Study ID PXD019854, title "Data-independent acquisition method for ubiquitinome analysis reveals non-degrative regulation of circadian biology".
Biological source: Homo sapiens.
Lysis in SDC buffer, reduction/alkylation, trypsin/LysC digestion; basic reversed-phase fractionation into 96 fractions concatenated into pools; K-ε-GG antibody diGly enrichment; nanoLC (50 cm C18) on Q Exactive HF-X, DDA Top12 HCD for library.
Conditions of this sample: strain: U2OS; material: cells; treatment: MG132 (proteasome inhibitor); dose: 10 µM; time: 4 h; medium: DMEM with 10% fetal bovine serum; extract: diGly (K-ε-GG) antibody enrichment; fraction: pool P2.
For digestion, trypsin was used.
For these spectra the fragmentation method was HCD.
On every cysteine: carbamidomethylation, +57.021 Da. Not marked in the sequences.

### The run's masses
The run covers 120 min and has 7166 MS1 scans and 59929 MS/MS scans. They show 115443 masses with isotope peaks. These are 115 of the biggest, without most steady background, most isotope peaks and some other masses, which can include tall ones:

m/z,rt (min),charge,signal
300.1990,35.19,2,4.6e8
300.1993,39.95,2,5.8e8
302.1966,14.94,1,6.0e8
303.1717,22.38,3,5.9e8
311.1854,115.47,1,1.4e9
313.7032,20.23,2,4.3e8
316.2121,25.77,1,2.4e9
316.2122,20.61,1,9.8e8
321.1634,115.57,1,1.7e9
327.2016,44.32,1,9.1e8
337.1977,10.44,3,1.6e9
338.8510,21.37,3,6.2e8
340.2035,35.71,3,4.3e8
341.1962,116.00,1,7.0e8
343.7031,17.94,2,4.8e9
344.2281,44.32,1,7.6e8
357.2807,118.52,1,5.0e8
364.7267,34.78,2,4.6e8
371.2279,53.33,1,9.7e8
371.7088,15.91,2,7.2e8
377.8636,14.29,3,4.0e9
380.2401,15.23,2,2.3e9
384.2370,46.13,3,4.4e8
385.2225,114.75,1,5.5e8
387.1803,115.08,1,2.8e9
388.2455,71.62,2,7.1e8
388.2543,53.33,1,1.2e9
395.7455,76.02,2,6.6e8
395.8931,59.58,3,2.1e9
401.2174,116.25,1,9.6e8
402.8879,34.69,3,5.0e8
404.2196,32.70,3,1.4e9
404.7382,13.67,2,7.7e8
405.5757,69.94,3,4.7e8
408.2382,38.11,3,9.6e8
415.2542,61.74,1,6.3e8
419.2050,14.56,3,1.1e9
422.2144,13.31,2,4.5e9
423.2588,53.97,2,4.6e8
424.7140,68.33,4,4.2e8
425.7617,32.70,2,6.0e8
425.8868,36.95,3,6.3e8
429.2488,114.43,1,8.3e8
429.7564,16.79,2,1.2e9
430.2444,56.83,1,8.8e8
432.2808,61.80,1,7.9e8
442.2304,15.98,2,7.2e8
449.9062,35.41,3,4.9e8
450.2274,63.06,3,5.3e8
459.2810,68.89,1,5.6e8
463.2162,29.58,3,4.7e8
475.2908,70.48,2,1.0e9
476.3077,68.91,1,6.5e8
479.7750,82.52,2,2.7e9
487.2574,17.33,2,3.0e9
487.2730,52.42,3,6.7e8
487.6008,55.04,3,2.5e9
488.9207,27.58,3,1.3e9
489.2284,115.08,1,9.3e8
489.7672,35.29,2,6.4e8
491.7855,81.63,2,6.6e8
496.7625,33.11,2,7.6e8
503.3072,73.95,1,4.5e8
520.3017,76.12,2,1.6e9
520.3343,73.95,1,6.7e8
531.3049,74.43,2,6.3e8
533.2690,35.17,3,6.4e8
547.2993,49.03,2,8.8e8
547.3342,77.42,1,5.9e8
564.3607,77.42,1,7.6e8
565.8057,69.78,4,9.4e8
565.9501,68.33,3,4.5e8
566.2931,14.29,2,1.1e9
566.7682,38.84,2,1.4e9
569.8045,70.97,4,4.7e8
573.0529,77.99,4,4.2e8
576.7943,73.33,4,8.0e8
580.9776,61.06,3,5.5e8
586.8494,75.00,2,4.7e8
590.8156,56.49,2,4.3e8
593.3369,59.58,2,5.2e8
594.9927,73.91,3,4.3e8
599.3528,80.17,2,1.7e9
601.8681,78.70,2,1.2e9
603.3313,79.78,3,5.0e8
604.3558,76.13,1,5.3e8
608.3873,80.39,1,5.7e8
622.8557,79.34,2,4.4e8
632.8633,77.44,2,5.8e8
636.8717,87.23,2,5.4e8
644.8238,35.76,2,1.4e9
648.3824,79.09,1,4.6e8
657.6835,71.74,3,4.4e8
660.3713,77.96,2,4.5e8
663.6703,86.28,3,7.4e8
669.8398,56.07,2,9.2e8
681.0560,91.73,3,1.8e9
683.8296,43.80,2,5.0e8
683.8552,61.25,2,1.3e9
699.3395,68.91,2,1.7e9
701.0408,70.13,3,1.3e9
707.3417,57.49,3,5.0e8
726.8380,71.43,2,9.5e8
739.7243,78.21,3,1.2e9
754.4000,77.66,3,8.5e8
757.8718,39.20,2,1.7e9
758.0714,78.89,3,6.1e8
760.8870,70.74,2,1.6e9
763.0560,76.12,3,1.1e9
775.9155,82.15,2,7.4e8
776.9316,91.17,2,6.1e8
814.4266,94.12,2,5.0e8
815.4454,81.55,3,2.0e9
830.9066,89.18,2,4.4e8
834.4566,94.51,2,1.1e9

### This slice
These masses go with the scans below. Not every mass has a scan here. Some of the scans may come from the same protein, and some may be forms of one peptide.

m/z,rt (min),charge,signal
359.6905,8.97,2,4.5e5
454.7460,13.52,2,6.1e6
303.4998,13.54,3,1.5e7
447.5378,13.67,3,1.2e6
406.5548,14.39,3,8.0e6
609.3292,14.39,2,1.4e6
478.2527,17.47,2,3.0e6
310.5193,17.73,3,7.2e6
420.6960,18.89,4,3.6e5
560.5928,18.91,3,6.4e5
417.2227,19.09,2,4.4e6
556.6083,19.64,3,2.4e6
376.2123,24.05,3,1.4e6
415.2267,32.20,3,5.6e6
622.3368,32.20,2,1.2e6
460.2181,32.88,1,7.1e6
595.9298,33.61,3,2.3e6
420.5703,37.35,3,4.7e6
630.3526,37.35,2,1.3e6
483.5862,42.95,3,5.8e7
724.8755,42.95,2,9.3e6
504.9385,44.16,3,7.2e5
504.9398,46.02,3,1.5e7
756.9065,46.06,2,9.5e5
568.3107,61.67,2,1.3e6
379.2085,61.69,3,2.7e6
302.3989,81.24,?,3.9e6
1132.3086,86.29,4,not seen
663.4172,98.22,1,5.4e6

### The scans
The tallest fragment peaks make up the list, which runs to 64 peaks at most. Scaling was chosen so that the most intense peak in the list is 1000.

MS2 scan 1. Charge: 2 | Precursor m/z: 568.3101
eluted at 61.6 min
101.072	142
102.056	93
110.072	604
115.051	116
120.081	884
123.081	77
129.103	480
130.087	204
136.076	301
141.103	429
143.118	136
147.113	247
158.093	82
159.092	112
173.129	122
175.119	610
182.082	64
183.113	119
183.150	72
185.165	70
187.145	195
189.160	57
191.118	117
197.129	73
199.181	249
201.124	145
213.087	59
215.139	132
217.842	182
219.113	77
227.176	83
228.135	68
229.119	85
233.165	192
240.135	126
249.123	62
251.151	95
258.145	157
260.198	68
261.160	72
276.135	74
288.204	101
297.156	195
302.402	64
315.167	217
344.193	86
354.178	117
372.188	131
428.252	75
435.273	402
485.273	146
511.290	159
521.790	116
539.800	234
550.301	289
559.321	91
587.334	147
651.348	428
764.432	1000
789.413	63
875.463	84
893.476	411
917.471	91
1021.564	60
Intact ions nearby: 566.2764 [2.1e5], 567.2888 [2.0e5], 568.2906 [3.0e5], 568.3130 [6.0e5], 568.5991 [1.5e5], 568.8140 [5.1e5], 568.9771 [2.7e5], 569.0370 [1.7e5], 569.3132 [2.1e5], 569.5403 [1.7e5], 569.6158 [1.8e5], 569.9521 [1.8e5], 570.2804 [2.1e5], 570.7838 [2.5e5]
Fragment assignments:
- y_1, 175.119
- y_2, 288.204
- y_3, 435.273
- y_4, 550.301
- y_5, 651.348
- y_6, 764.432
- y_7, 893.476
- b_2, 372.188
- b_3, 485.273
- y_1-NH3, 158.093
- y_7-H2O, 875.463
- b_2-H2O, 354.178
- a_2, 344.193
- imm(E), 102.056
- imm(F), 120.081
Best candidate: K[GG]ELTDFLR, very strong
From: E3 ubiquitin-protein ligase DZIP3 (DZIP3, Q86Y13)

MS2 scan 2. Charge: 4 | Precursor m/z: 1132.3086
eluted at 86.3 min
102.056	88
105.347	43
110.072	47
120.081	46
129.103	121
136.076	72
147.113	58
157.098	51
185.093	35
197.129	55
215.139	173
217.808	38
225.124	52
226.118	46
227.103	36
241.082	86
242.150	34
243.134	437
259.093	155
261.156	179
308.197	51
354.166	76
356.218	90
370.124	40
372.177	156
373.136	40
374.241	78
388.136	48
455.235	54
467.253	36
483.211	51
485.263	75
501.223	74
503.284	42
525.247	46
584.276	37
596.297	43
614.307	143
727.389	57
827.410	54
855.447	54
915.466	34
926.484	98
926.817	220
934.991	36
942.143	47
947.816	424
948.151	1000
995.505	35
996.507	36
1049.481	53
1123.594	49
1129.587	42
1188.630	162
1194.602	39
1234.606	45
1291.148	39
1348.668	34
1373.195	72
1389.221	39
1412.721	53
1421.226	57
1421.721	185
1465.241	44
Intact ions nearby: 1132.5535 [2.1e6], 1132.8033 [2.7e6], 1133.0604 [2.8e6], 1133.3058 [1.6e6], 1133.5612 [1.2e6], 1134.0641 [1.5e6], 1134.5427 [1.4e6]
Fragment assignments:
- y_1, 147.113
- y_2, 261.156
- y_3, 374.241
- y_4, 503.284
- y_10, 1188.630
- y_12, 1412.721
- y_18^2+, 1129.587
- y_22^3+, 915.466
- y_23^2+, 1421.226
- y_23^3+, 947.816
- b_2, 243.134
- b_3, 356.218
- b_4, 485.263
- b_5, 614.307
- b_6, 727.389
- b_7, 855.447
- y_1-H2O, 129.103
- y_23-CH4SO^2+, 1389.221
- b_2-H2O, 225.124
- b_4-H2O, 467.253
- b_5-H2O, 596.297
- a_2, 215.139
- SP-CO internal, 157.098
- SP internal, 185.093
- PE internal, 227.103
- EE-H2O internal, 241.082
- LQ internal, 242.150
- EE internal, 259.093
- PPL internal, 308.197
- EIE-H2O internal, 354.166
- EEE-H2O internal, 370.124
- EIE internal, 372.177
- NEE internal, 373.136
- EEE internal, 388.136
- PPLM[Oxidation] internal, 455.235
- EIEE internal, 501.223
- PPLM[Oxidation]E internal, 584.276
- imm(E), 102.056
- imm(H), 110.072
- imm(F), 120.081
- imm(Y), 136.076
- y_23^3+ isotope, 948.151
- y_23^2+ isotope, 1421.721
Best candidate: IEIEELQNEEEELSPPLM[Oxidation]EYNINVK[GG]SHPEIQFAEINK, strong
From: E3 ubiquitin-protein ligase DZIP3 (DZIP3, Q86Y13)

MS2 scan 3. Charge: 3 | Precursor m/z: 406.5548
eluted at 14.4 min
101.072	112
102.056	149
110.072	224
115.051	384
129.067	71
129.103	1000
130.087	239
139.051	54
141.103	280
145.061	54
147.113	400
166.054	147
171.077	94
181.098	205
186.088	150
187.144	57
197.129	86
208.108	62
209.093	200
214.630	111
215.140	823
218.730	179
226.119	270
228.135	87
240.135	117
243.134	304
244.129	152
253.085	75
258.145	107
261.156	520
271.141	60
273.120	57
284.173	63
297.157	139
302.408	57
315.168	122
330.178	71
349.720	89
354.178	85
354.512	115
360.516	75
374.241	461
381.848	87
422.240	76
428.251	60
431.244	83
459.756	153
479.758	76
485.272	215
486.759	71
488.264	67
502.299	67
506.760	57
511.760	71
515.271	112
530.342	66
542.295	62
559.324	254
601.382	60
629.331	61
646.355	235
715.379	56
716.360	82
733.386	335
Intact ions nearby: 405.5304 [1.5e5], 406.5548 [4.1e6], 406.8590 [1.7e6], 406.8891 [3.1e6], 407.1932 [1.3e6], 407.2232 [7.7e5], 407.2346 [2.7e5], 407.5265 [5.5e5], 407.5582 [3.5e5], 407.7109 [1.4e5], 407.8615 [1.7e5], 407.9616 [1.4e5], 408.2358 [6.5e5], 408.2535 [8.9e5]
Fragment assignments:
- y_1, 147.113
- y_2, 261.156
- y_3, 374.241
- y_4, 502.299
- y_5, 559.324
- y_6, 646.355
- y_7, 733.386
- y_8^2+, 488.264
- b_2, 243.134
- b_3, 485.272
- b_6, 716.360
- y_1-H2O, 129.103
- y_1-NH3, 130.087
- y_2-NH3, 244.129
- y_5-NH3, 542.295
- y_6-NH3, 629.331
- y_6-NH3^2+, 315.168
- y_7-H2O, 715.379
- y_8-NH3^2+, 479.758
- a_2, 215.140
- SG internal, 145.061
- GQ internal, 186.088
- LN internal, 228.135
- SGQ internal, 273.120
- K[GG]S internal, 330.178
- imm(Q), 101.072
- imm(E), 102.056
Best candidate: LEK[GG]SSGQLNK, very strong
From: E3 ubiquitin-protein ligase DZIP3 (DZIP3, Q86Y13)

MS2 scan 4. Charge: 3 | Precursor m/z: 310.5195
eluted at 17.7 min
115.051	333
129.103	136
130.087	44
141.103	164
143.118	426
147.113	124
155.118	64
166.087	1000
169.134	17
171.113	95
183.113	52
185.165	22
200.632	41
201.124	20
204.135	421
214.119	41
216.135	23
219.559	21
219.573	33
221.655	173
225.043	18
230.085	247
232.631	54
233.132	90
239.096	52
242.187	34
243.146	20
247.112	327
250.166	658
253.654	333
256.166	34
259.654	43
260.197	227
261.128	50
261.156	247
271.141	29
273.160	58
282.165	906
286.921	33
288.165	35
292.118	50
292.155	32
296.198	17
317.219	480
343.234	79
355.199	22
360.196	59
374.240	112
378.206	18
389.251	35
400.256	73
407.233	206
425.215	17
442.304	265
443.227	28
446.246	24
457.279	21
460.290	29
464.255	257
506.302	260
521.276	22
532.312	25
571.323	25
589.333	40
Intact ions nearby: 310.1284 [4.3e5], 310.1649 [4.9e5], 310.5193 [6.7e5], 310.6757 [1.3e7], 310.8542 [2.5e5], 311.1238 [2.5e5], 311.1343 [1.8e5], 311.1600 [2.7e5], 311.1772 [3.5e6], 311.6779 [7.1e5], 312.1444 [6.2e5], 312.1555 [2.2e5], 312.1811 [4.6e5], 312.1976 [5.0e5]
Fragment assignments: no ion series assigned
Best candidate: unassigned

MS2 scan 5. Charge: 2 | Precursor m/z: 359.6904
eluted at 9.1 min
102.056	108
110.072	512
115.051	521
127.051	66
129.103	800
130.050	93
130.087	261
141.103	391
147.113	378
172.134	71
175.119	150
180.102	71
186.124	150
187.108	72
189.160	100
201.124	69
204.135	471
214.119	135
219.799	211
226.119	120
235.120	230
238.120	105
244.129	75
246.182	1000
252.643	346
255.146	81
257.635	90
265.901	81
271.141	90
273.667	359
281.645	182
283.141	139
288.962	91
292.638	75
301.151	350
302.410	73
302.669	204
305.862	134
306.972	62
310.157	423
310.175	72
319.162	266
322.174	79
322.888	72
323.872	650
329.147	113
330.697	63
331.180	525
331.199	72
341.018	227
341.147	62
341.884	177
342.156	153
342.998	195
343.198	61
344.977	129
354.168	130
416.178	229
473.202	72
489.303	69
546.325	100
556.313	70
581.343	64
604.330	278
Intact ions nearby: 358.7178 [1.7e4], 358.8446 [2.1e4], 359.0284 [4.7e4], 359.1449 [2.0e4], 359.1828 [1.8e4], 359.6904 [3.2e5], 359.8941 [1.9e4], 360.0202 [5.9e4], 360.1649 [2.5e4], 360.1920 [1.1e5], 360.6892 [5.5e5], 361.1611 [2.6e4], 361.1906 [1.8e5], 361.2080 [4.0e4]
Fragment assignments:
- y_1, 147.113
- y_2, 246.182
- y_6, 604.330
- y_6^2+, 302.669
- b_2, 214.119
- b_3, 301.151
- b_4, 416.178
- b_5, 473.202
- y_1-H2O, 129.103
- y_1-NH3, 130.087
- y_5-H2O^2+, 244.129
- b_3-H2O, 283.141
- a_2, 186.124
Best candidate: NVSDGVK, moderate
From: Mitochondrial nucleoid-associated protein 1 (MTNAP1, Q9BSJ5), if the peptide is right

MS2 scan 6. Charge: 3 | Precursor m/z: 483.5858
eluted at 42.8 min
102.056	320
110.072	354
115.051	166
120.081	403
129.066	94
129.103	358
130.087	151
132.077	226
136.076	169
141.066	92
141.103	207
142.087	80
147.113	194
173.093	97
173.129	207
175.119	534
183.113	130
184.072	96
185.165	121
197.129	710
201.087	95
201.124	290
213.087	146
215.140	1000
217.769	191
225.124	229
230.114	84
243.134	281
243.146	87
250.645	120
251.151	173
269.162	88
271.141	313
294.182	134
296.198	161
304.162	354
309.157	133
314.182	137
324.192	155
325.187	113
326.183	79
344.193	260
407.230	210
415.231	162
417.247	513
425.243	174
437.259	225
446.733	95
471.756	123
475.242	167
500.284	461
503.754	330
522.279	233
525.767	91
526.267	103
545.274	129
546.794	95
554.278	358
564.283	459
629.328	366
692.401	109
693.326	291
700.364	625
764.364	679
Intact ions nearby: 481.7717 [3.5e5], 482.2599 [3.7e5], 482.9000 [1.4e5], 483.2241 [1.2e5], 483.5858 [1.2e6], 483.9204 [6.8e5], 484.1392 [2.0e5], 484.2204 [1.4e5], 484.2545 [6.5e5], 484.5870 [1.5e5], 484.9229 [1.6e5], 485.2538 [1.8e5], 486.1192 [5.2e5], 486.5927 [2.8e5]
Fragment assignments:
- y_1, 175.119
- y_2, 304.162
- y_3, 417.247
- y_4, 564.283
- y_5, 693.326
- y_6, 764.364
- y_7^2+, 503.754
- y_8^2+, 554.278
- b_2, 243.134
- y_4-CH4SO, 500.284
- y_5-CH4SO, 629.328
- y_6-CH4SO, 700.364
- y_7-CH4SO^2+, 471.756
- y_8-CH4SO^2+, 522.279
- y_8-H2O^2+, 545.274
- b_2-H2O, 225.124
- b_3-H2O, 324.192
- b_4-H2O, 425.243
- a_1, 102.056
- a_2, 215.140
- TK[GG]A internal, 415.231
Best candidate: ELVTK[GG]AEM[Oxidation]LER, very strong
From: Melanoma-associated antigen 4 (MAGEA4, P43358)

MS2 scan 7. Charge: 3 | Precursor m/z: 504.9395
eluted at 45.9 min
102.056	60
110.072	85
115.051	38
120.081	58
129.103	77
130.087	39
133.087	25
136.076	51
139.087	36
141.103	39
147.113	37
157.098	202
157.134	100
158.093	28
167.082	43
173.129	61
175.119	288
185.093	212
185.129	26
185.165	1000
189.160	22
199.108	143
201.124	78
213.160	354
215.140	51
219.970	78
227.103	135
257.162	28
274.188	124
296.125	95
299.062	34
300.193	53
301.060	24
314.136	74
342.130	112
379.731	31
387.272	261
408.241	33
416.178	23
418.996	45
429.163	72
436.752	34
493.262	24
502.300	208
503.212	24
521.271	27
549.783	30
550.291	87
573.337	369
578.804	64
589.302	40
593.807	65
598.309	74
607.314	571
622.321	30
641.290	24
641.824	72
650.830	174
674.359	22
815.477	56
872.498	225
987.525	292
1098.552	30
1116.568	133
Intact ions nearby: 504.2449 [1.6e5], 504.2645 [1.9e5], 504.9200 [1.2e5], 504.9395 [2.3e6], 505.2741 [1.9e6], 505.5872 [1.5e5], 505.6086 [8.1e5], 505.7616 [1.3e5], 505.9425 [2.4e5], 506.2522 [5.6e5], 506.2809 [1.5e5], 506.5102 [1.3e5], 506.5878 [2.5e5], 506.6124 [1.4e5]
Fragment assignments:
- y_1, 175.119
- y_2, 274.188
- y_3, 387.272
- y_4, 502.300
- y_5, 573.337
- y_6, 815.477
- y_6^2+, 408.241
- y_7, 872.498
- y_7^2+, 436.752
- y_8, 987.525
- y_9, 1116.568
- y_10^2+, 607.314
- y_11^2+, 650.830
- b_2, 213.160
- b_3, 300.193
- y_1-NH3, 158.093
- y_2-NH3, 257.162
- y_9-H2O, 1098.552
- y_9-H2O^2+, 549.783
- y_10-H2O^2+, 598.309
- y_11-H2O^2+, 641.824
- a_2, 185.165
- SP-CO internal, 157.098
- SP-H2O internal, 167.082
- LS-CO internal, 173.129
- SP internal, 185.093
- PE-CO internal, 199.108
- LS internal, 201.124
- PE internal, 227.103
- SPE-H2O internal, 296.125
- SPE internal, 314.136
- PED internal, 342.130
- SPED internal, 429.163
- PEDGK[GG] internal, 641.290
- imm(E), 102.056
Best candidate: VLSPEDGK[GG]ADIVR, very strong
From: Dehydrodolichyl diphosphate synthase complex subunit NUS1 (NUS1, Q96E22)

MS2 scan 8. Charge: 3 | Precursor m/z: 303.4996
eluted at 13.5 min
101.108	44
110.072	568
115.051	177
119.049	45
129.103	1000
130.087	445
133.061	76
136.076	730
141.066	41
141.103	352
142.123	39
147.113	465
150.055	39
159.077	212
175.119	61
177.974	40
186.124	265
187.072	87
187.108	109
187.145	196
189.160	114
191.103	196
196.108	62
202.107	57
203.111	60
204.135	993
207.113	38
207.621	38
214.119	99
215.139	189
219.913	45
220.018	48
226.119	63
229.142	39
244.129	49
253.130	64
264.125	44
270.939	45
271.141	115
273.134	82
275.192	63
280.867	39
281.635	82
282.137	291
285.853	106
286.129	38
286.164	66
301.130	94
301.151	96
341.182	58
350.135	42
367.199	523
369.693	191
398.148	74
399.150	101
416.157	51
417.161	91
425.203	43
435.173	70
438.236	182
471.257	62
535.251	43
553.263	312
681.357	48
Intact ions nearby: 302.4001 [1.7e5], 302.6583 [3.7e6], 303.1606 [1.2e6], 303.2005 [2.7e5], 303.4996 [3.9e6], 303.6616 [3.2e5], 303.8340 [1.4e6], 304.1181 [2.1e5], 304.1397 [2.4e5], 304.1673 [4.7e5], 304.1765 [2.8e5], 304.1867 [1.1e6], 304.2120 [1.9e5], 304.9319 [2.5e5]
Fragment assignments:
- y_1, 147.113
- y_2, 204.135
- y_3, 367.199
- y_4, 438.236
- y_5, 553.263
- b_3, 471.257
- y_1-H2O, 129.103
- y_1-NH3, 130.087
- y_2-H2O, 186.124
- y_2-NH3, 187.108
- y_5-H2O, 535.251
- DAY internal, 350.135
- imm(K), 101.108
- imm(Y), 136.076
Best candidate: LK[GG]DAYGK, very strong
From: E3 ubiquitin-protein ligase DZIP3 (DZIP3, Q86Y13)

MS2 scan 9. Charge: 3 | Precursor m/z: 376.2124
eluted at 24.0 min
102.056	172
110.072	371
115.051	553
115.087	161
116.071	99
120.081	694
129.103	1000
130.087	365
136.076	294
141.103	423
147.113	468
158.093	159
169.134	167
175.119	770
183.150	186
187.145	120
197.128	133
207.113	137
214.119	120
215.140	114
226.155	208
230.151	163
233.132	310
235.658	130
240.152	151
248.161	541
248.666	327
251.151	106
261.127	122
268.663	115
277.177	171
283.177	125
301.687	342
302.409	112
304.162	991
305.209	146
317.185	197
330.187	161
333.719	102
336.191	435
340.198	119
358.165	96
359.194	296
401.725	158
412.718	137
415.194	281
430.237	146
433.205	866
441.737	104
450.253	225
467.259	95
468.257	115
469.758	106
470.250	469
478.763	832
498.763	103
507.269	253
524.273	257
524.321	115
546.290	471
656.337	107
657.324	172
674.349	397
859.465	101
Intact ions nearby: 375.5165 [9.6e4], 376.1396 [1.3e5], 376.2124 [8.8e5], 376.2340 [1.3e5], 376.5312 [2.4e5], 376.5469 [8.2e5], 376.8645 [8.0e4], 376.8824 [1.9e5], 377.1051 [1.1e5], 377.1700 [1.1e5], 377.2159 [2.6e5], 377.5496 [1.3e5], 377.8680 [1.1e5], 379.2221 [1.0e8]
Fragment assignments:
- y_1, 175.119
- y_2, 304.162
- y_3, 433.205
- y_4, 546.290
- y_5, 674.349
- y_7^2+, 507.269
- y_1-NH3, 158.093
- y_3-H2O, 415.194
- y_5-H2O, 656.337
- y_5-NH3, 657.324
- y_7-NH3^2+, 498.763
- a_2, 183.150
- PK[GG]Q internal, 468.257
- imm(E), 102.056
Best candidate: LPK[GG]QIEER, very strong
From: Tetratricopeptide repeat protein 1 (TTC1, Q99614)

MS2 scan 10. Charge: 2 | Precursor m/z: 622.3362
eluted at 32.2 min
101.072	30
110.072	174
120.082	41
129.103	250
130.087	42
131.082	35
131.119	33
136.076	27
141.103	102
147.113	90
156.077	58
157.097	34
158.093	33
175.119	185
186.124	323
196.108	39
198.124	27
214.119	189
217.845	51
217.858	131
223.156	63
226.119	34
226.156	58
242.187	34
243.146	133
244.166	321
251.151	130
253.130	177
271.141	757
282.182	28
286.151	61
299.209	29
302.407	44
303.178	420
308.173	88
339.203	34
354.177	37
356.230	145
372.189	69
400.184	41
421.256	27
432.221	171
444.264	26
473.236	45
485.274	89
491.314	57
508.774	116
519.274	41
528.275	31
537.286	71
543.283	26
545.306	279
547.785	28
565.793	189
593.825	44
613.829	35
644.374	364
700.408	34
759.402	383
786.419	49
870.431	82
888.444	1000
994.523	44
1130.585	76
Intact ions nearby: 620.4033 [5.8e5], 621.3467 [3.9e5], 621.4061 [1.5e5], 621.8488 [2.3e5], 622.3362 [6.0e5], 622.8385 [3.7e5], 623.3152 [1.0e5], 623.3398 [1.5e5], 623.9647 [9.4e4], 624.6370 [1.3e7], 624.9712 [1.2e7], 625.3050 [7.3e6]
Fragment assignments:
- y_1, 175.119
- y_2, 303.178
- y_3, 432.221
- y_4, 545.306
- y_5, 644.374
- y_6, 759.402
- y_7, 888.444
- y_8, 1130.585
- y_8^2+, 565.793
- b_2, 356.230
- b_3, 485.274
- y_1-NH3, 158.093
- y_2-NH3, 286.151
- y_4-NH3, 528.275
- y_7-H2O, 870.431
- b_2-NH3, 339.203
- parent-NH3^2+, 613.829
- K[GG]E-H2O internal, 354.177
- K[GG]E internal, 372.189
- imm(Q), 101.072
Best candidate: LK[GG]EDVLEQR, very strong
From: U3 small nucleolar RNA-interacting protein 2 (RRP9, O43818)

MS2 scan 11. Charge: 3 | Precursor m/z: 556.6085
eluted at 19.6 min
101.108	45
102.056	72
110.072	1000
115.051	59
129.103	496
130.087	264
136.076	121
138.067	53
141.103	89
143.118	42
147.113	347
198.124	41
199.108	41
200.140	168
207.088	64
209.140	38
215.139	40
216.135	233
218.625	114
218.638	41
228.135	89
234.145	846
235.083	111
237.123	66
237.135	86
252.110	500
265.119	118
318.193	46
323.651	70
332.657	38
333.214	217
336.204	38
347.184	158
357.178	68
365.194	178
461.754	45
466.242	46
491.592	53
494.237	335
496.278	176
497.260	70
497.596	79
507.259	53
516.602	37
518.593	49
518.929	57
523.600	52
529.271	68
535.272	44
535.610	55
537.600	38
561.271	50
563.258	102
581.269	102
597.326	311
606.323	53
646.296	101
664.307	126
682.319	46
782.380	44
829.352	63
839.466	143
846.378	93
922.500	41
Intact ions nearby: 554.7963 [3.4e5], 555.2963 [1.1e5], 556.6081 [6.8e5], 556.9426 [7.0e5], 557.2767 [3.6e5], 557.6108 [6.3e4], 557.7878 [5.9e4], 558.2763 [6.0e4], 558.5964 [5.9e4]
Fragment assignments:
- y_1, 147.113
- y_2, 234.145
- y_3, 333.214
- y_4, 496.278
- y_5, 597.326
- y_6, 839.466
- b_2, 252.110
- b_3, 365.194
- b_4, 494.237
- b_5, 581.269
- b_6, 682.319
- b_7, 829.352
- y_1-H2O, 129.103
- y_1-NH3, 130.087
- y_2-H2O, 216.135
- y_7-CH4SO, 922.500
- y_8-H2O^2+, 535.272
- b_2-NH3, 235.083
- b_3-H2O, 347.184
- b_5-H2O, 563.258
- b_6-H2O, 664.307
- b_6-H2O^2+, 332.657
- a_4, 466.242
- NL-CO internal, 200.140
- NL internal, 228.135
- TY-CO internal, 237.123
- TY internal, 265.119
- NLE internal, 357.178
- K[GG]TY internal, 507.259
- K[GG]TYV internal, 606.323
- imm(K), 101.108
- imm(E), 102.056
- imm(H), 110.072
- imm(Y), 136.076
Best candidate: HNLESTM[Oxidation]K[GG]TYVSK, very strong
From: E3 ubiquitin-protein ligase DZIP3 (DZIP3, Q86Y13)

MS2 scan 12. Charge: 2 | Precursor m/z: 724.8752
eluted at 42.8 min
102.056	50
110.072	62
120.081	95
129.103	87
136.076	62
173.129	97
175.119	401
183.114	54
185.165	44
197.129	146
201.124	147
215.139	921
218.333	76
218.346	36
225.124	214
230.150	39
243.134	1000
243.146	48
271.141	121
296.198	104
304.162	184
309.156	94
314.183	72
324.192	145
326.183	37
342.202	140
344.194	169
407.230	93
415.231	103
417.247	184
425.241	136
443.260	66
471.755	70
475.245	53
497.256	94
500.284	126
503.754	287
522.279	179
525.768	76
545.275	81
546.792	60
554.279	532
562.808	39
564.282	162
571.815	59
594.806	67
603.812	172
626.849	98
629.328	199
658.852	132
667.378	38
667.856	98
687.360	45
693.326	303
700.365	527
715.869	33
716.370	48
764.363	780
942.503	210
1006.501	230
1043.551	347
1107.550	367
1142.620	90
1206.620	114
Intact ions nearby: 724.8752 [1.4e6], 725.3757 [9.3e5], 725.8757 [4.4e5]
The same neutral mass as scan 6, at another charge and at about the same time. Shared peaks include that scan's y_1, y_2, y_3, y_4, y_5, y_6, y_7^2+ and y_8^2+.
Fragment assignments:
- y_1, 175.119
- y_2, 304.162
- y_3, 417.247
- y_4, 564.282
- y_5, 693.326
- y_6, 764.363
- y_7, 1006.501
- y_7^2+, 503.754
- y_8, 1107.550
- y_8^2+, 554.279
- y_9, 1206.620
- y_9^2+, 603.812
- b_2, 243.134
- b_3, 342.202
- y_4-CH4SO, 500.284
- y_5-CH4SO, 629.328
- y_6-CH4SO, 700.365
- y_7-CH4SO, 942.503
- y_7-CH4SO^2+, 471.755
- y_8-CH4SO, 1043.551
- y_8-CH4SO^2+, 522.279
- y_8-H2O^2+, 545.275
- y_9-CH4SO, 1142.620
- y_9-CH4SO^2+, 571.815
- y_9-H2O^2+, 594.806
- b_2-H2O, 225.124
- b_3-H2O, 324.192
- b_4-H2O, 425.241
- b_5-H2O, 667.378
- a_1, 102.056
- a_2, 215.139
- parent-H2O^2+, 715.869
- VT-CO internal, 173.129
- VT-H2O internal, 183.114
- VT internal, 201.124
- K[GG]A internal, 314.183
- TK[GG]-H2O internal, 326.183
- TK[GG] internal, 344.194
- TK[GG]A internal, 415.231
- VTK[GG] internal, 443.260
- parent-H2O^2+ isotope, 716.370
Best candidate: ELVTK[GG]AEM[Oxidation]LER, very strong
From: Melanoma-associated antigen 4 (MAGEA4, P43358)

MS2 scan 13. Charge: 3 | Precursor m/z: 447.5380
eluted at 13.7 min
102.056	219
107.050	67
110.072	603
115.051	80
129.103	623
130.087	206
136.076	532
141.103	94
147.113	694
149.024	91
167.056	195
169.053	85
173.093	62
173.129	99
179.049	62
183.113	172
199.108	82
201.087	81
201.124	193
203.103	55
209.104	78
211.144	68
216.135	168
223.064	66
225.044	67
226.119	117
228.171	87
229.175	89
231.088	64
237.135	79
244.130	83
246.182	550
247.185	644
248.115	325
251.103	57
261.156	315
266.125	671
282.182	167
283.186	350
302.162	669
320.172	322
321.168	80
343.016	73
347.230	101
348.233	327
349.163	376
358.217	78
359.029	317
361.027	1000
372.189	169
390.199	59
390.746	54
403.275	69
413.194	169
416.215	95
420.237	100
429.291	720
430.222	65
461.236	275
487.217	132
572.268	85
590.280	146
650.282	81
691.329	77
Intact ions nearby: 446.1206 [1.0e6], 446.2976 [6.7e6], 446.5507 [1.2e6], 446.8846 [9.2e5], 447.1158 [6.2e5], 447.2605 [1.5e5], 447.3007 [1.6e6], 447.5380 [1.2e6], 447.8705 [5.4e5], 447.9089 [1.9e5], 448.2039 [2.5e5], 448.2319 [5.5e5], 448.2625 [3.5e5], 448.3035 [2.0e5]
Fragment assignments:
- y_1, 147.113
- y_2, 261.156
- y_3, 390.199
- y_4, 461.236
- y_5, 590.280
- y_6, 691.329
- b_2, 372.189
- b_3, 487.217
- b_4, 650.282
- y_1-H2O, 129.103
- y_1-NH3, 130.087
- y_2-NH3, 244.130
- y_5-H2O, 572.268
- imm(E), 102.056
- imm(Y), 136.076
Best candidate: K[GG]EDYTEAENK, very strong
From: E3 ubiquitin-protein ligase DZIP3 (DZIP3, Q86Y13)

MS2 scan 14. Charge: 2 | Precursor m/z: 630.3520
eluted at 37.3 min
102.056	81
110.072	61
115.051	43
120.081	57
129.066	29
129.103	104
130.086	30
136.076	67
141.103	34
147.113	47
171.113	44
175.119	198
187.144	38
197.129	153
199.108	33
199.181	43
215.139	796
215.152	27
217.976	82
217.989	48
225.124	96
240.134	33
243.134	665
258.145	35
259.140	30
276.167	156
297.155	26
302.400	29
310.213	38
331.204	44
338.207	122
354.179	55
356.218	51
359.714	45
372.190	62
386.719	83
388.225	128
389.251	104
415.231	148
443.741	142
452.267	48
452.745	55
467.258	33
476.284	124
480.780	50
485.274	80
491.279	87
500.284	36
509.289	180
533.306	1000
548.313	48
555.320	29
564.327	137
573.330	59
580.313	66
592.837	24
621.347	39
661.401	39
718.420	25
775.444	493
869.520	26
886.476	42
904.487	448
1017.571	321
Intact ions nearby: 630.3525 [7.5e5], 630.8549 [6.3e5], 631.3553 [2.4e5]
Fragment assignments:
- y_1, 175.119
- y_2, 276.167
- y_3, 389.251
- y_4, 476.284
- y_5, 533.306
- y_6, 775.444
- y_6^2+, 388.225
- y_7, 904.487
- y_7^2+, 452.745
- y_8, 1017.571
- y_8^2+, 509.289
- b_2, 243.134
- b_3, 356.218
- y_2-NH3, 259.140
- y_7-H2O, 886.476
- y_7-H2O^2+, 443.741
- y_8-H2O^2+, 500.284
- b_2-H2O, 225.124
- b_3-H2O, 338.207
- a_1, 102.056
- a_2, 215.139
- parent-H2O^2+, 621.347
- GSI-H2O internal, 240.134
- GSI internal, 258.145
- EK[GG]-H2O internal, 354.179
- EK[GG] internal, 372.190
- LEK[GG] internal, 485.274
Best candidate: ELLEK[GG]GSITR, very strong
From: Breast cancer anti-estrogen resistance protein 1 (BCAR1, P56945)

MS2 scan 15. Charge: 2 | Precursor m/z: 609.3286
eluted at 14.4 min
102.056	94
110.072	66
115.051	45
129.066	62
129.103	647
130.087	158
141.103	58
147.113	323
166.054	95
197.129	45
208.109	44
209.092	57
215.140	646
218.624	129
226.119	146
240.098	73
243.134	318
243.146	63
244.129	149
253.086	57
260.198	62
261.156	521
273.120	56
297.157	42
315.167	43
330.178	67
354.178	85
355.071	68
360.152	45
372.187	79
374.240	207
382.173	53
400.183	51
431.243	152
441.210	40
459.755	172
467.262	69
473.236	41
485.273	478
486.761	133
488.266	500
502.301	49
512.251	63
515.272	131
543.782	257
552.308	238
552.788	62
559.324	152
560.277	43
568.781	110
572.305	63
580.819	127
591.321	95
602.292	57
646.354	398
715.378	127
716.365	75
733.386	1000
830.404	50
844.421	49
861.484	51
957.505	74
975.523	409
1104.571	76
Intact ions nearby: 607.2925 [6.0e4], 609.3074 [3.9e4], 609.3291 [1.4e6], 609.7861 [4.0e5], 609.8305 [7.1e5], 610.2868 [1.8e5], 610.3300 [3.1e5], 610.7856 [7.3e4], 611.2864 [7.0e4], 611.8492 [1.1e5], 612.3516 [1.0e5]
The same neutral mass as scan 3, in a different charge state and at about the same time. Recurring here: that scan's y_1, y_2, y_3, y_4, y_5, y_6, y_7 and y_8^2+.
Fragment assignments:
- y_1, 147.113
- y_2, 261.156
- y_3, 374.240
- y_4, 502.301
- y_5, 559.324
- y_6, 646.354
- y_7, 733.386
- y_8, 975.523
- y_8^2+, 488.266
- y_9, 1104.571
- y_9^2+, 552.788
- b_2, 243.134
- b_3, 485.273
- b_4, 572.305
- b_6, 716.365
- b_7, 844.421
- b_8, 957.505
- y_1-H2O, 129.103
- y_1-NH3, 130.087
- y_2-H2O, 243.146
- y_2-NH3, 244.129
- y_6-NH3^2+, 315.167
- y_7-H2O, 715.378
- y_9-H2O^2+, 543.782
- b_3-H2O, 467.262
- a_2, 215.140
- SGQ internal, 273.120
- K[GG]S internal, 330.178
- EK[GG]-H2O internal, 354.178
- SSGQ internal, 360.152
- EK[GG] internal, 372.187
- imm(E), 102.056
Best candidate: LEK[GG]SSGQLNK, very strong
From: E3 ubiquitin-protein ligase DZIP3 (DZIP3, Q86Y13)

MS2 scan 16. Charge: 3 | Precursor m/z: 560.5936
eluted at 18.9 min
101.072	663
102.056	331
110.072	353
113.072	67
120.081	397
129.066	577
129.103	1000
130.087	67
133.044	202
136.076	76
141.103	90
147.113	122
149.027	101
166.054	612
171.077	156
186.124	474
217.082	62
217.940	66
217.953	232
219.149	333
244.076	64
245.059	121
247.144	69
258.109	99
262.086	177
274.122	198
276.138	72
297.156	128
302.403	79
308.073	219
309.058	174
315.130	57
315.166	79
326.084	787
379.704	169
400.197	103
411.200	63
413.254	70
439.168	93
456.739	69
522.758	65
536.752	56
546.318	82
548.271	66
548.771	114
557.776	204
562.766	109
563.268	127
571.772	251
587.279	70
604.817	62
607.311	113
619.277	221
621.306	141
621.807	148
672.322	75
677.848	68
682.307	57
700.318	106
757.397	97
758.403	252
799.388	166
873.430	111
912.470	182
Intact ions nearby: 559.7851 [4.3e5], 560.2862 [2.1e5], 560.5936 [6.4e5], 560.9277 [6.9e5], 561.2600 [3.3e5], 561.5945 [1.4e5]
Fragment assignments:
- y_1, 166.054
- y_2, 326.084
- y_3, 439.168
- y_11^2+, 619.277
- b_2, 129.066
- b_3, 258.109
- b_4, 315.130
- b_12^2+, 571.772
- b_13^2+, 621.306
- b_14^2+, 677.848
- y_2-CH4SO, 262.086
- y_2-H2O, 308.073
- y_11-CH4SO^2+, 587.279
- b_12-H2O^2+, 562.766
- a_2, 101.072
- EGK-H2O internal, 297.156
- EGK internal, 315.166
- SSHV internal, 411.200
- imm(E), 102.056
- imm(H), 110.072
- imm(C(cam)), 133.044
- b_12-H2O^2+ isotope, 563.268
- b_13^2+ isotope, 621.807
Best candidate: GAEGKPPGHSSHVLCM[Oxidation], very strong
From: U3 small nucleolar RNA-interacting protein 2 (RRP9, O43818)

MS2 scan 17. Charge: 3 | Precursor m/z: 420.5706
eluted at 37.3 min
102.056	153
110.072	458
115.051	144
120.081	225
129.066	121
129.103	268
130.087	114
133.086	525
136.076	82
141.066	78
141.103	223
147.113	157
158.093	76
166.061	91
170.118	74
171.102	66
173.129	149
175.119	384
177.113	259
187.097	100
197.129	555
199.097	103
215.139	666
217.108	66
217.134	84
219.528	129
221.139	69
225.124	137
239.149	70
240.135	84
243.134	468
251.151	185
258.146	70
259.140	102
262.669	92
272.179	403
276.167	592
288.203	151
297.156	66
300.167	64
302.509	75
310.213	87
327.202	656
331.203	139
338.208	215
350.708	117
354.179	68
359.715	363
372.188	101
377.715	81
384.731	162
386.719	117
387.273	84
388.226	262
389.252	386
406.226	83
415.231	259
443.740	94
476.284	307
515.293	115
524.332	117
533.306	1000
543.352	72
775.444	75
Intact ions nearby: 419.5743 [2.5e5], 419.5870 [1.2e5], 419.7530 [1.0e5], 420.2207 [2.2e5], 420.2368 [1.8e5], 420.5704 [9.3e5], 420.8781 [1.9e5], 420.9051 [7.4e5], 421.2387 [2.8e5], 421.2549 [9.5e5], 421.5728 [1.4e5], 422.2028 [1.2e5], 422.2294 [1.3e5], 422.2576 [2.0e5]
Same neutral mass as scan 14, in a different charge state and at about the same time. Shared peaks include that scan's b_2, y_1, y_2, y_3, y_4, y_5, y_6 and y_6^2+.
Fragment assignments:
- y_1, 175.119
- y_2, 276.167
- y_3, 389.252
- y_4, 476.284
- y_5, 533.306
- y_6, 775.444
- y_6^2+, 388.226
- b_2, 243.134
- y_1-NH3, 158.093
- y_2-NH3, 259.140
- y_5-H2O, 515.293
- y_7-H2O^2+, 443.740
- b_2-H2O, 225.124
- b_3-H2O, 338.208
- a_1, 102.056
- a_2, 215.139
- GSI-H2O internal, 240.135
- GSI internal, 258.146
Best candidate: ELLEK[GG]GSITR, very strong
From: Breast cancer anti-estrogen resistance protein 1 (BCAR1, P56945)

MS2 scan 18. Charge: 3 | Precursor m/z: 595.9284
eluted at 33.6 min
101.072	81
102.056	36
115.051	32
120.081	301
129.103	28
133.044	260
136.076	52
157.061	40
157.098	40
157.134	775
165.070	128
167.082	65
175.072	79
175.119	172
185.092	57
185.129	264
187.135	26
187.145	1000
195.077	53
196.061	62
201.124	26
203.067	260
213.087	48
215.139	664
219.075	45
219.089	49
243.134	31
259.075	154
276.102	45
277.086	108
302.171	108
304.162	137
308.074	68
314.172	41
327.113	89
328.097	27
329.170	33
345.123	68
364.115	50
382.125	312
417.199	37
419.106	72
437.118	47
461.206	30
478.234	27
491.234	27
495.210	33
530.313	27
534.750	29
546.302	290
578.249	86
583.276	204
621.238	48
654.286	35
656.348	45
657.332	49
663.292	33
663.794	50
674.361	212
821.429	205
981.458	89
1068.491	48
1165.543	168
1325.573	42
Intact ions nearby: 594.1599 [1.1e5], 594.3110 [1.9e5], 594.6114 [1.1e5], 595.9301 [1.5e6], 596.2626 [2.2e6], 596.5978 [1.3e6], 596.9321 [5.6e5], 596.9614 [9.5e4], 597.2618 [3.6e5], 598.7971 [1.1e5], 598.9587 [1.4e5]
Fragment assignments:
- y_1, 175.119
- y_2, 304.162
- y_3, 546.302
- y_4, 674.361
- y_5, 821.429
- y_6, 981.458
- y_6^2+, 491.234
- y_7, 1068.491
- y_7^2+, 534.750
- y_8, 1165.543
- y_8^2+, 583.276
- y_9, 1325.573
- y_9^2+, 663.292
- b_2, 185.129
- b_3, 314.172
- b_4, 461.206
- b_5, 621.238
- y_4-H2O, 656.348
- y_4-NH3, 657.332
- y_4-NH3^2+, 329.170
- y_9-H2O^2+, 654.286
- a_2, 157.134
- PS-CO internal, 157.098
- PS-H2O internal, 167.082
- PS internal, 185.092
- LE-CO internal, 215.139
- LE internal, 243.134
- EM[Oxidation]-H2O internal, 259.075
- EM[Oxidation] internal, 277.086
- M[Oxidation]C internal, 308.074
- CPS-H2O internal, 327.113
- CPS internal, 345.123
- EM[Oxidation]C-H2O internal, 419.106
- EM[Oxidation]C internal, 437.118
- imm(Q), 101.072
- imm(E), 102.056
- imm(F), 120.081
- imm(C(cam)), 133.044
- y_9^2+ isotope, 663.794
Best candidate: ALEM[Oxidation]CPSCFQK[GG]ER, very strong
From: Tetratricopeptide repeat protein 1 (TTC1, Q99614)

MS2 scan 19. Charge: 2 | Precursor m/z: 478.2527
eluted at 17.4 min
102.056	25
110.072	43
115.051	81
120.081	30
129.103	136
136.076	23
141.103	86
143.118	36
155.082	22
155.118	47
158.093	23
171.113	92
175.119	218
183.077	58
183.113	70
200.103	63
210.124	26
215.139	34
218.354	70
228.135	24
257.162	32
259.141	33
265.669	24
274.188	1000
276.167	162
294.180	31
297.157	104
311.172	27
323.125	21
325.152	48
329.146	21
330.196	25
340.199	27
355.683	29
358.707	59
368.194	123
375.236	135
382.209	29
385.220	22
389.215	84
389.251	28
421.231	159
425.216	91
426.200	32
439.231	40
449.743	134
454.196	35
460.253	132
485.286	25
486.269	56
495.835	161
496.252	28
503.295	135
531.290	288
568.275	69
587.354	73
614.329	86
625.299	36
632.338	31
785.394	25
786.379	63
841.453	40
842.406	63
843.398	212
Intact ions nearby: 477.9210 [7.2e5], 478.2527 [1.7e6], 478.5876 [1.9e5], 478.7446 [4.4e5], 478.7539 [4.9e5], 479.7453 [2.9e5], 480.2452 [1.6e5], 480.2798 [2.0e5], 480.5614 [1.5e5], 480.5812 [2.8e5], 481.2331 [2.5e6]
Fragment assignments:
- y_1, 175.119
- y_2, 274.188
- y_3, 389.215
- y_4, 460.253
- y_5, 531.290
- b_2, 183.077
- b_3, 425.216
- b_4, 496.252
- y_1-NH3, 158.093
- y_2-NH3, 257.162
- a_2, 155.082
- AK[GG]A internal, 385.220
Best candidate: [Gln->pyro-Glu]-QAK[GG]AADVR, strong
From: Breast cancer anti-estrogen resistance protein 1 (BCAR1, P56945)

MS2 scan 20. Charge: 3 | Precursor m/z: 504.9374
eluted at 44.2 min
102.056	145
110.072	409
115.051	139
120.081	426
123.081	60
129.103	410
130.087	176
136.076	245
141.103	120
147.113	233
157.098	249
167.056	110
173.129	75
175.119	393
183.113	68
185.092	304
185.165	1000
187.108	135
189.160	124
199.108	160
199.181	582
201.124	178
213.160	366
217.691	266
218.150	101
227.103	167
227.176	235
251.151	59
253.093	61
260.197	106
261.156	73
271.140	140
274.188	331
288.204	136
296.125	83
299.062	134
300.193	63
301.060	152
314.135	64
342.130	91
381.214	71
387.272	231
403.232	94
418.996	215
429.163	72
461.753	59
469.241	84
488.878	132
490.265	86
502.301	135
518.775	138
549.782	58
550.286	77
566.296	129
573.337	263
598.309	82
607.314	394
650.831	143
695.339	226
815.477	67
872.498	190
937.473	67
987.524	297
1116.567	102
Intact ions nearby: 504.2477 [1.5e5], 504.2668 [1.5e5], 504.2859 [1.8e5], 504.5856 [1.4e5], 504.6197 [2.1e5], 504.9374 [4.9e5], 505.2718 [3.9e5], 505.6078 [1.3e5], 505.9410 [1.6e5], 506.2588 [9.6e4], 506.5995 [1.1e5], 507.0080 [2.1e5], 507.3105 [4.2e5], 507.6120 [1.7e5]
Same precursor as scan 7, but 2 min earlier. The peaks in common include scan 7's y_4, y_5, y_6, y_7, y_8, y_9, y_10^2+ and y_11^2+.
Fragment assignments:
- y_1, 175.119
- y_2, 274.188
- y_3, 387.272
- y_4, 502.301
- y_5, 573.337
- y_6, 815.477
- y_7, 872.498
- y_8, 987.524
- y_9, 1116.567
- y_10^2+, 607.314
- y_11^2+, 650.831
- b_2, 213.160
- b_3, 300.193
- y_9-H2O^2+, 549.782
- y_10-H2O^2+, 598.309
- a_2, 185.165
- SPE-H2O internal, 296.125
- SPE internal, 314.135
- PED internal, 342.130
- SPED internal, 429.163
- imm(E), 102.056
- y_9-H2O^2+ isotope, 550.286
Best candidate: VLSPEDGK[GG]ADIVR, very strong
From: Dehydrodolichyl diphosphate synthase complex subunit NUS1 (NUS1, Q96E22)

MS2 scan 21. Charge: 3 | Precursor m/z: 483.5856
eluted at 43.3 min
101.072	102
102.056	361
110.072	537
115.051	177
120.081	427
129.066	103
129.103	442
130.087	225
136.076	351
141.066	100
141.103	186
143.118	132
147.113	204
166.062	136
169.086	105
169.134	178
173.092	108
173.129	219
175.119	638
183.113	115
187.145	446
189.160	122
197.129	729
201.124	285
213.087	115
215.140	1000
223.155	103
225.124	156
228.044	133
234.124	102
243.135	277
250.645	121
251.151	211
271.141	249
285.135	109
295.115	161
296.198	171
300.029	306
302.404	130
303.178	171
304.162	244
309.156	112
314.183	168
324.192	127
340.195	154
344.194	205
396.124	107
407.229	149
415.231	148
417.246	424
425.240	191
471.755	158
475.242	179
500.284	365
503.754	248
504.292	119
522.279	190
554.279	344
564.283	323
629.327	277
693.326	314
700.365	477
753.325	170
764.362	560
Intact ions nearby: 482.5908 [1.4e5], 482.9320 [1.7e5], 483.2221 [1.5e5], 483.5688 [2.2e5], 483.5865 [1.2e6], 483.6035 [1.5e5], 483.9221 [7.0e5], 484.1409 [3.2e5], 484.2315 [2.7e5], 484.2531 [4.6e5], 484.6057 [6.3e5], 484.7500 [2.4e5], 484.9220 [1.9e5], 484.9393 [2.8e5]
The same precursor as scan 6. Shared peaks include scan 6's y_1, y_2, y_3, y_4, y_5, y_6, y_7^2+ and y_8^2+.
Fragment assignments:
- y_1, 175.119
- y_2, 304.162
- y_3, 417.246
- y_4, 564.283
- y_5, 693.326
- y_6, 764.362
- y_7^2+, 503.754
- y_8^2+, 554.279
- b_2, 243.135
- y_4-CH4SO, 500.284
- y_5-CH4SO, 629.327
- y_6-CH4SO, 700.365
- y_7-CH4SO^2+, 471.755
- y_8-CH4SO^2+, 522.279
- b_2-H2O, 225.124
- b_3-H2O, 324.192
- b_4-H2O, 425.240
- a_1, 102.056
- a_2, 215.140
- TK[GG]A internal, 415.231
Best candidate: ELVTK[GG]AEM[Oxidation]LER, very strong
From: Melanoma-associated antigen 4 (MAGEA4, P43358)

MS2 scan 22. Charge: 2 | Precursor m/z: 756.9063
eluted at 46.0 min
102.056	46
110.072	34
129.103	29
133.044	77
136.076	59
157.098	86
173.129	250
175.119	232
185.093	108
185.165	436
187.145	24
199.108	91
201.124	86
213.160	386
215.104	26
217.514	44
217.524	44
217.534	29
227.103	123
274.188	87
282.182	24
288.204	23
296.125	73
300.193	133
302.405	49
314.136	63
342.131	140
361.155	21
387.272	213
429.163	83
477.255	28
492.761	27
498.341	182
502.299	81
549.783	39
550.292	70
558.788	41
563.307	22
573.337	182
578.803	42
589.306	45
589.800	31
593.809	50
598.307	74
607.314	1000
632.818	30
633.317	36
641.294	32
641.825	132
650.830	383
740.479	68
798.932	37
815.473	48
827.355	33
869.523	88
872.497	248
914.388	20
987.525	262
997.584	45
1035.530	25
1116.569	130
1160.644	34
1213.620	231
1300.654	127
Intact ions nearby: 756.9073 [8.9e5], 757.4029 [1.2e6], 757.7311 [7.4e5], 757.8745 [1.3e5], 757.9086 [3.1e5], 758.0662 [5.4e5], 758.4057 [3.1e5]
Same neutral mass as scan 7, at another charge and at about the same time. Recurring here: that scan's y_4, y_5, y_6, y_7, y_8, y_9, y_10^2+ and y_11^2+.
Fragment assignments:
- y_1, 175.119
- y_2, 274.188
- y_3, 387.272
- y_4, 502.299
- y_5, 573.337
- y_6, 815.473
- y_7, 872.497
- y_8, 987.525
- y_9, 1116.569
- y_9^2+, 558.788
- y_10, 1213.620
- y_10^2+, 607.314
- y_11, 1300.654
- y_11^2+, 650.830
- b_2, 213.160
- b_3, 300.193
- y_9-H2O^2+, 549.783
- y_10-H2O^2+, 598.307
- y_11-H2O^2+, 641.825
- b_3-H2O, 282.182
- a_2, 185.165
- SP-CO internal, 157.098
- LS-CO internal, 173.129
- SP internal, 185.093
- PE-CO internal, 199.108
- LS internal, 201.124
- PE internal, 227.103
- SPE-H2O internal, 296.125
- SPE internal, 314.136
- PED internal, 342.131
- SPED internal, 429.163
- PEDGK[GG] internal, 641.294
- imm(E), 102.056
Best candidate: VLSPEDGK[GG]ADIVR, very strong
From: Dehydrodolichyl diphosphate synthase complex subunit NUS1 (NUS1, Q96E22)

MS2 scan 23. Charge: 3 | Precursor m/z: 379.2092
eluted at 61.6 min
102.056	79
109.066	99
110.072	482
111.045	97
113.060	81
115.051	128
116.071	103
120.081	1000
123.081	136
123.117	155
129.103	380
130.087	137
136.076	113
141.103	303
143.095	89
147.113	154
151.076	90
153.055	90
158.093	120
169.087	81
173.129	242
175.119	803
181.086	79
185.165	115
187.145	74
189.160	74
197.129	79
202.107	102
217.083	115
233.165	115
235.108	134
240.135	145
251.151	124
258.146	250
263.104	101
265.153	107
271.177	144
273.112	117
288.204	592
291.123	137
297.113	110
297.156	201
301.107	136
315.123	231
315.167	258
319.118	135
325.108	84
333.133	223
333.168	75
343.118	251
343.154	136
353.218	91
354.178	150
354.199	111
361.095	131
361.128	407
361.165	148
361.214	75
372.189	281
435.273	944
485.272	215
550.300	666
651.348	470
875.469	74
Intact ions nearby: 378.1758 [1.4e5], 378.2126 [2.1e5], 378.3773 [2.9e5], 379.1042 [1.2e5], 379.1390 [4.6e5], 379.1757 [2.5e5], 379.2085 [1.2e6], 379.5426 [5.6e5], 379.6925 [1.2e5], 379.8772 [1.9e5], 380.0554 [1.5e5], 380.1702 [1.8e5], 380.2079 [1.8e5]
The same neutral mass as scan 1, in a different charge state and at about the same time. The peaks in common include that scan's b_2, b_3, y_1, y_2, y_3, y_4 and y_5.
Fragment assignments:
- y_1, 175.119
- y_2, 288.204
- y_3, 435.273
- y_4, 550.300
- y_5, 651.348
- b_2, 372.189
- b_3, 485.272
- y_1-NH3, 158.093
- y_2-NH3, 271.177
- y_7-H2O, 875.469
- b_2-H2O, 354.178
- TD internal, 217.083
- DF-CO internal, 235.108
- DF internal, 263.104
- imm(E), 102.056
- imm(F), 120.081
Best candidate: K[GG]ELTDFLR, very strong
From: E3 ubiquitin-protein ligase DZIP3 (DZIP3, Q86Y13)

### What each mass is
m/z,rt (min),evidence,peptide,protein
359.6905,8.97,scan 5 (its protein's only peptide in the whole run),NVSDGVK (uncertain),"MTNAP1, if the peptide is right (rests on one peptide)"
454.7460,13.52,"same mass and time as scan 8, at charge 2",LK[GG]DAYGK,DZIP3
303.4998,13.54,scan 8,LK[GG]DAYGK,DZIP3
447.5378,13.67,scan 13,K[GG]EDYTEAENK,DZIP3
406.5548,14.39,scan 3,LEK[GG]SSGQLNK,DZIP3
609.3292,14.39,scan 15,LEK[GG]SSGQLNK,DZIP3
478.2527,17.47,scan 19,[Gln->pyro-Glu]-QAK[GG]AADVR,BCAR1
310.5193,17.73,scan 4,unknown,-
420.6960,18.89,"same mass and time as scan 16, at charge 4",GAEGKPPGHSSHVLCM[Oxidation],RRP9
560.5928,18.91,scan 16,GAEGKPPGHSSHVLCM[Oxidation],RRP9
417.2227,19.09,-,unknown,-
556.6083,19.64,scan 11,HNLESTM[Oxidation]K[GG]TYVSK,DZIP3
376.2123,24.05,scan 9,LPK[GG]QIEER,TTC1
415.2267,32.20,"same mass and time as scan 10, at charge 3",LK[GG]EDVLEQR,RRP9
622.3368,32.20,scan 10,LK[GG]EDVLEQR,RRP9
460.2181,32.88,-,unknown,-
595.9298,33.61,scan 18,ALEM[Oxidation]CPSCFQK[GG]ER,TTC1
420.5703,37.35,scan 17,ELLEK[GG]GSITR,BCAR1
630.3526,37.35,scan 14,ELLEK[GG]GSITR,BCAR1
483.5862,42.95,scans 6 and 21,ELVTK[GG]AEM[Oxidation]LER,MAGEA4
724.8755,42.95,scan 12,ELVTK[GG]AEM[Oxidation]LER,MAGEA4
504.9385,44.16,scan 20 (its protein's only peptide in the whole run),VLSPEDGK[GG]ADIVR,NUS1 (rests on one peptide)
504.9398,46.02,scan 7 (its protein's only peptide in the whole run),VLSPEDGK[GG]ADIVR,NUS1 (rests on one peptide)
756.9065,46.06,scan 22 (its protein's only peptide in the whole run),VLSPEDGK[GG]ADIVR,NUS1 (rests on one peptide)
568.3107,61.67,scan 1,K[GG]ELTDFLR,DZIP3
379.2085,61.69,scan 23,K[GG]ELTDFLR,DZIP3
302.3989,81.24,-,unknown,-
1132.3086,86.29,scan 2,IEIEELQNEEEELSPPLM[Oxidation]EYNINVK[GG]SHPEIQFAEINK,DZIP3
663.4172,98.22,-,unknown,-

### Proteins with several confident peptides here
- Scans 1, 2, 3, 8, 11, 13, 15 and 23: 6 peptides of E3 ubiquitin-protein ligase DZIP3 (DZIP3, Q86Y13). These scans cover residues 27-36, 151-160, 599-635, 839-851, 1051-1058 and 1060-1066 of its 1208 residues.
- Scans 9 and 18: 2 peptides of Tetratricopeptide repeat protein 1 (TTC1, Q99614). These scans cover residues 142-154 and 232-239 of its 292 residues.
- Scans 10 and 16: 2 peptides of U3 small nucleolar RNA-interacting protein 2 (RRP9, O43818). These scans cover residues 112-120 and 190-205 of its 475 residues.
- Scans 14, 17 and 19: 2 peptides of Breast cancer anti-estrogen resistance protein 1 (BCAR1, P56945). These scans cover residues 681-690 and 802-809 of its 870 residues.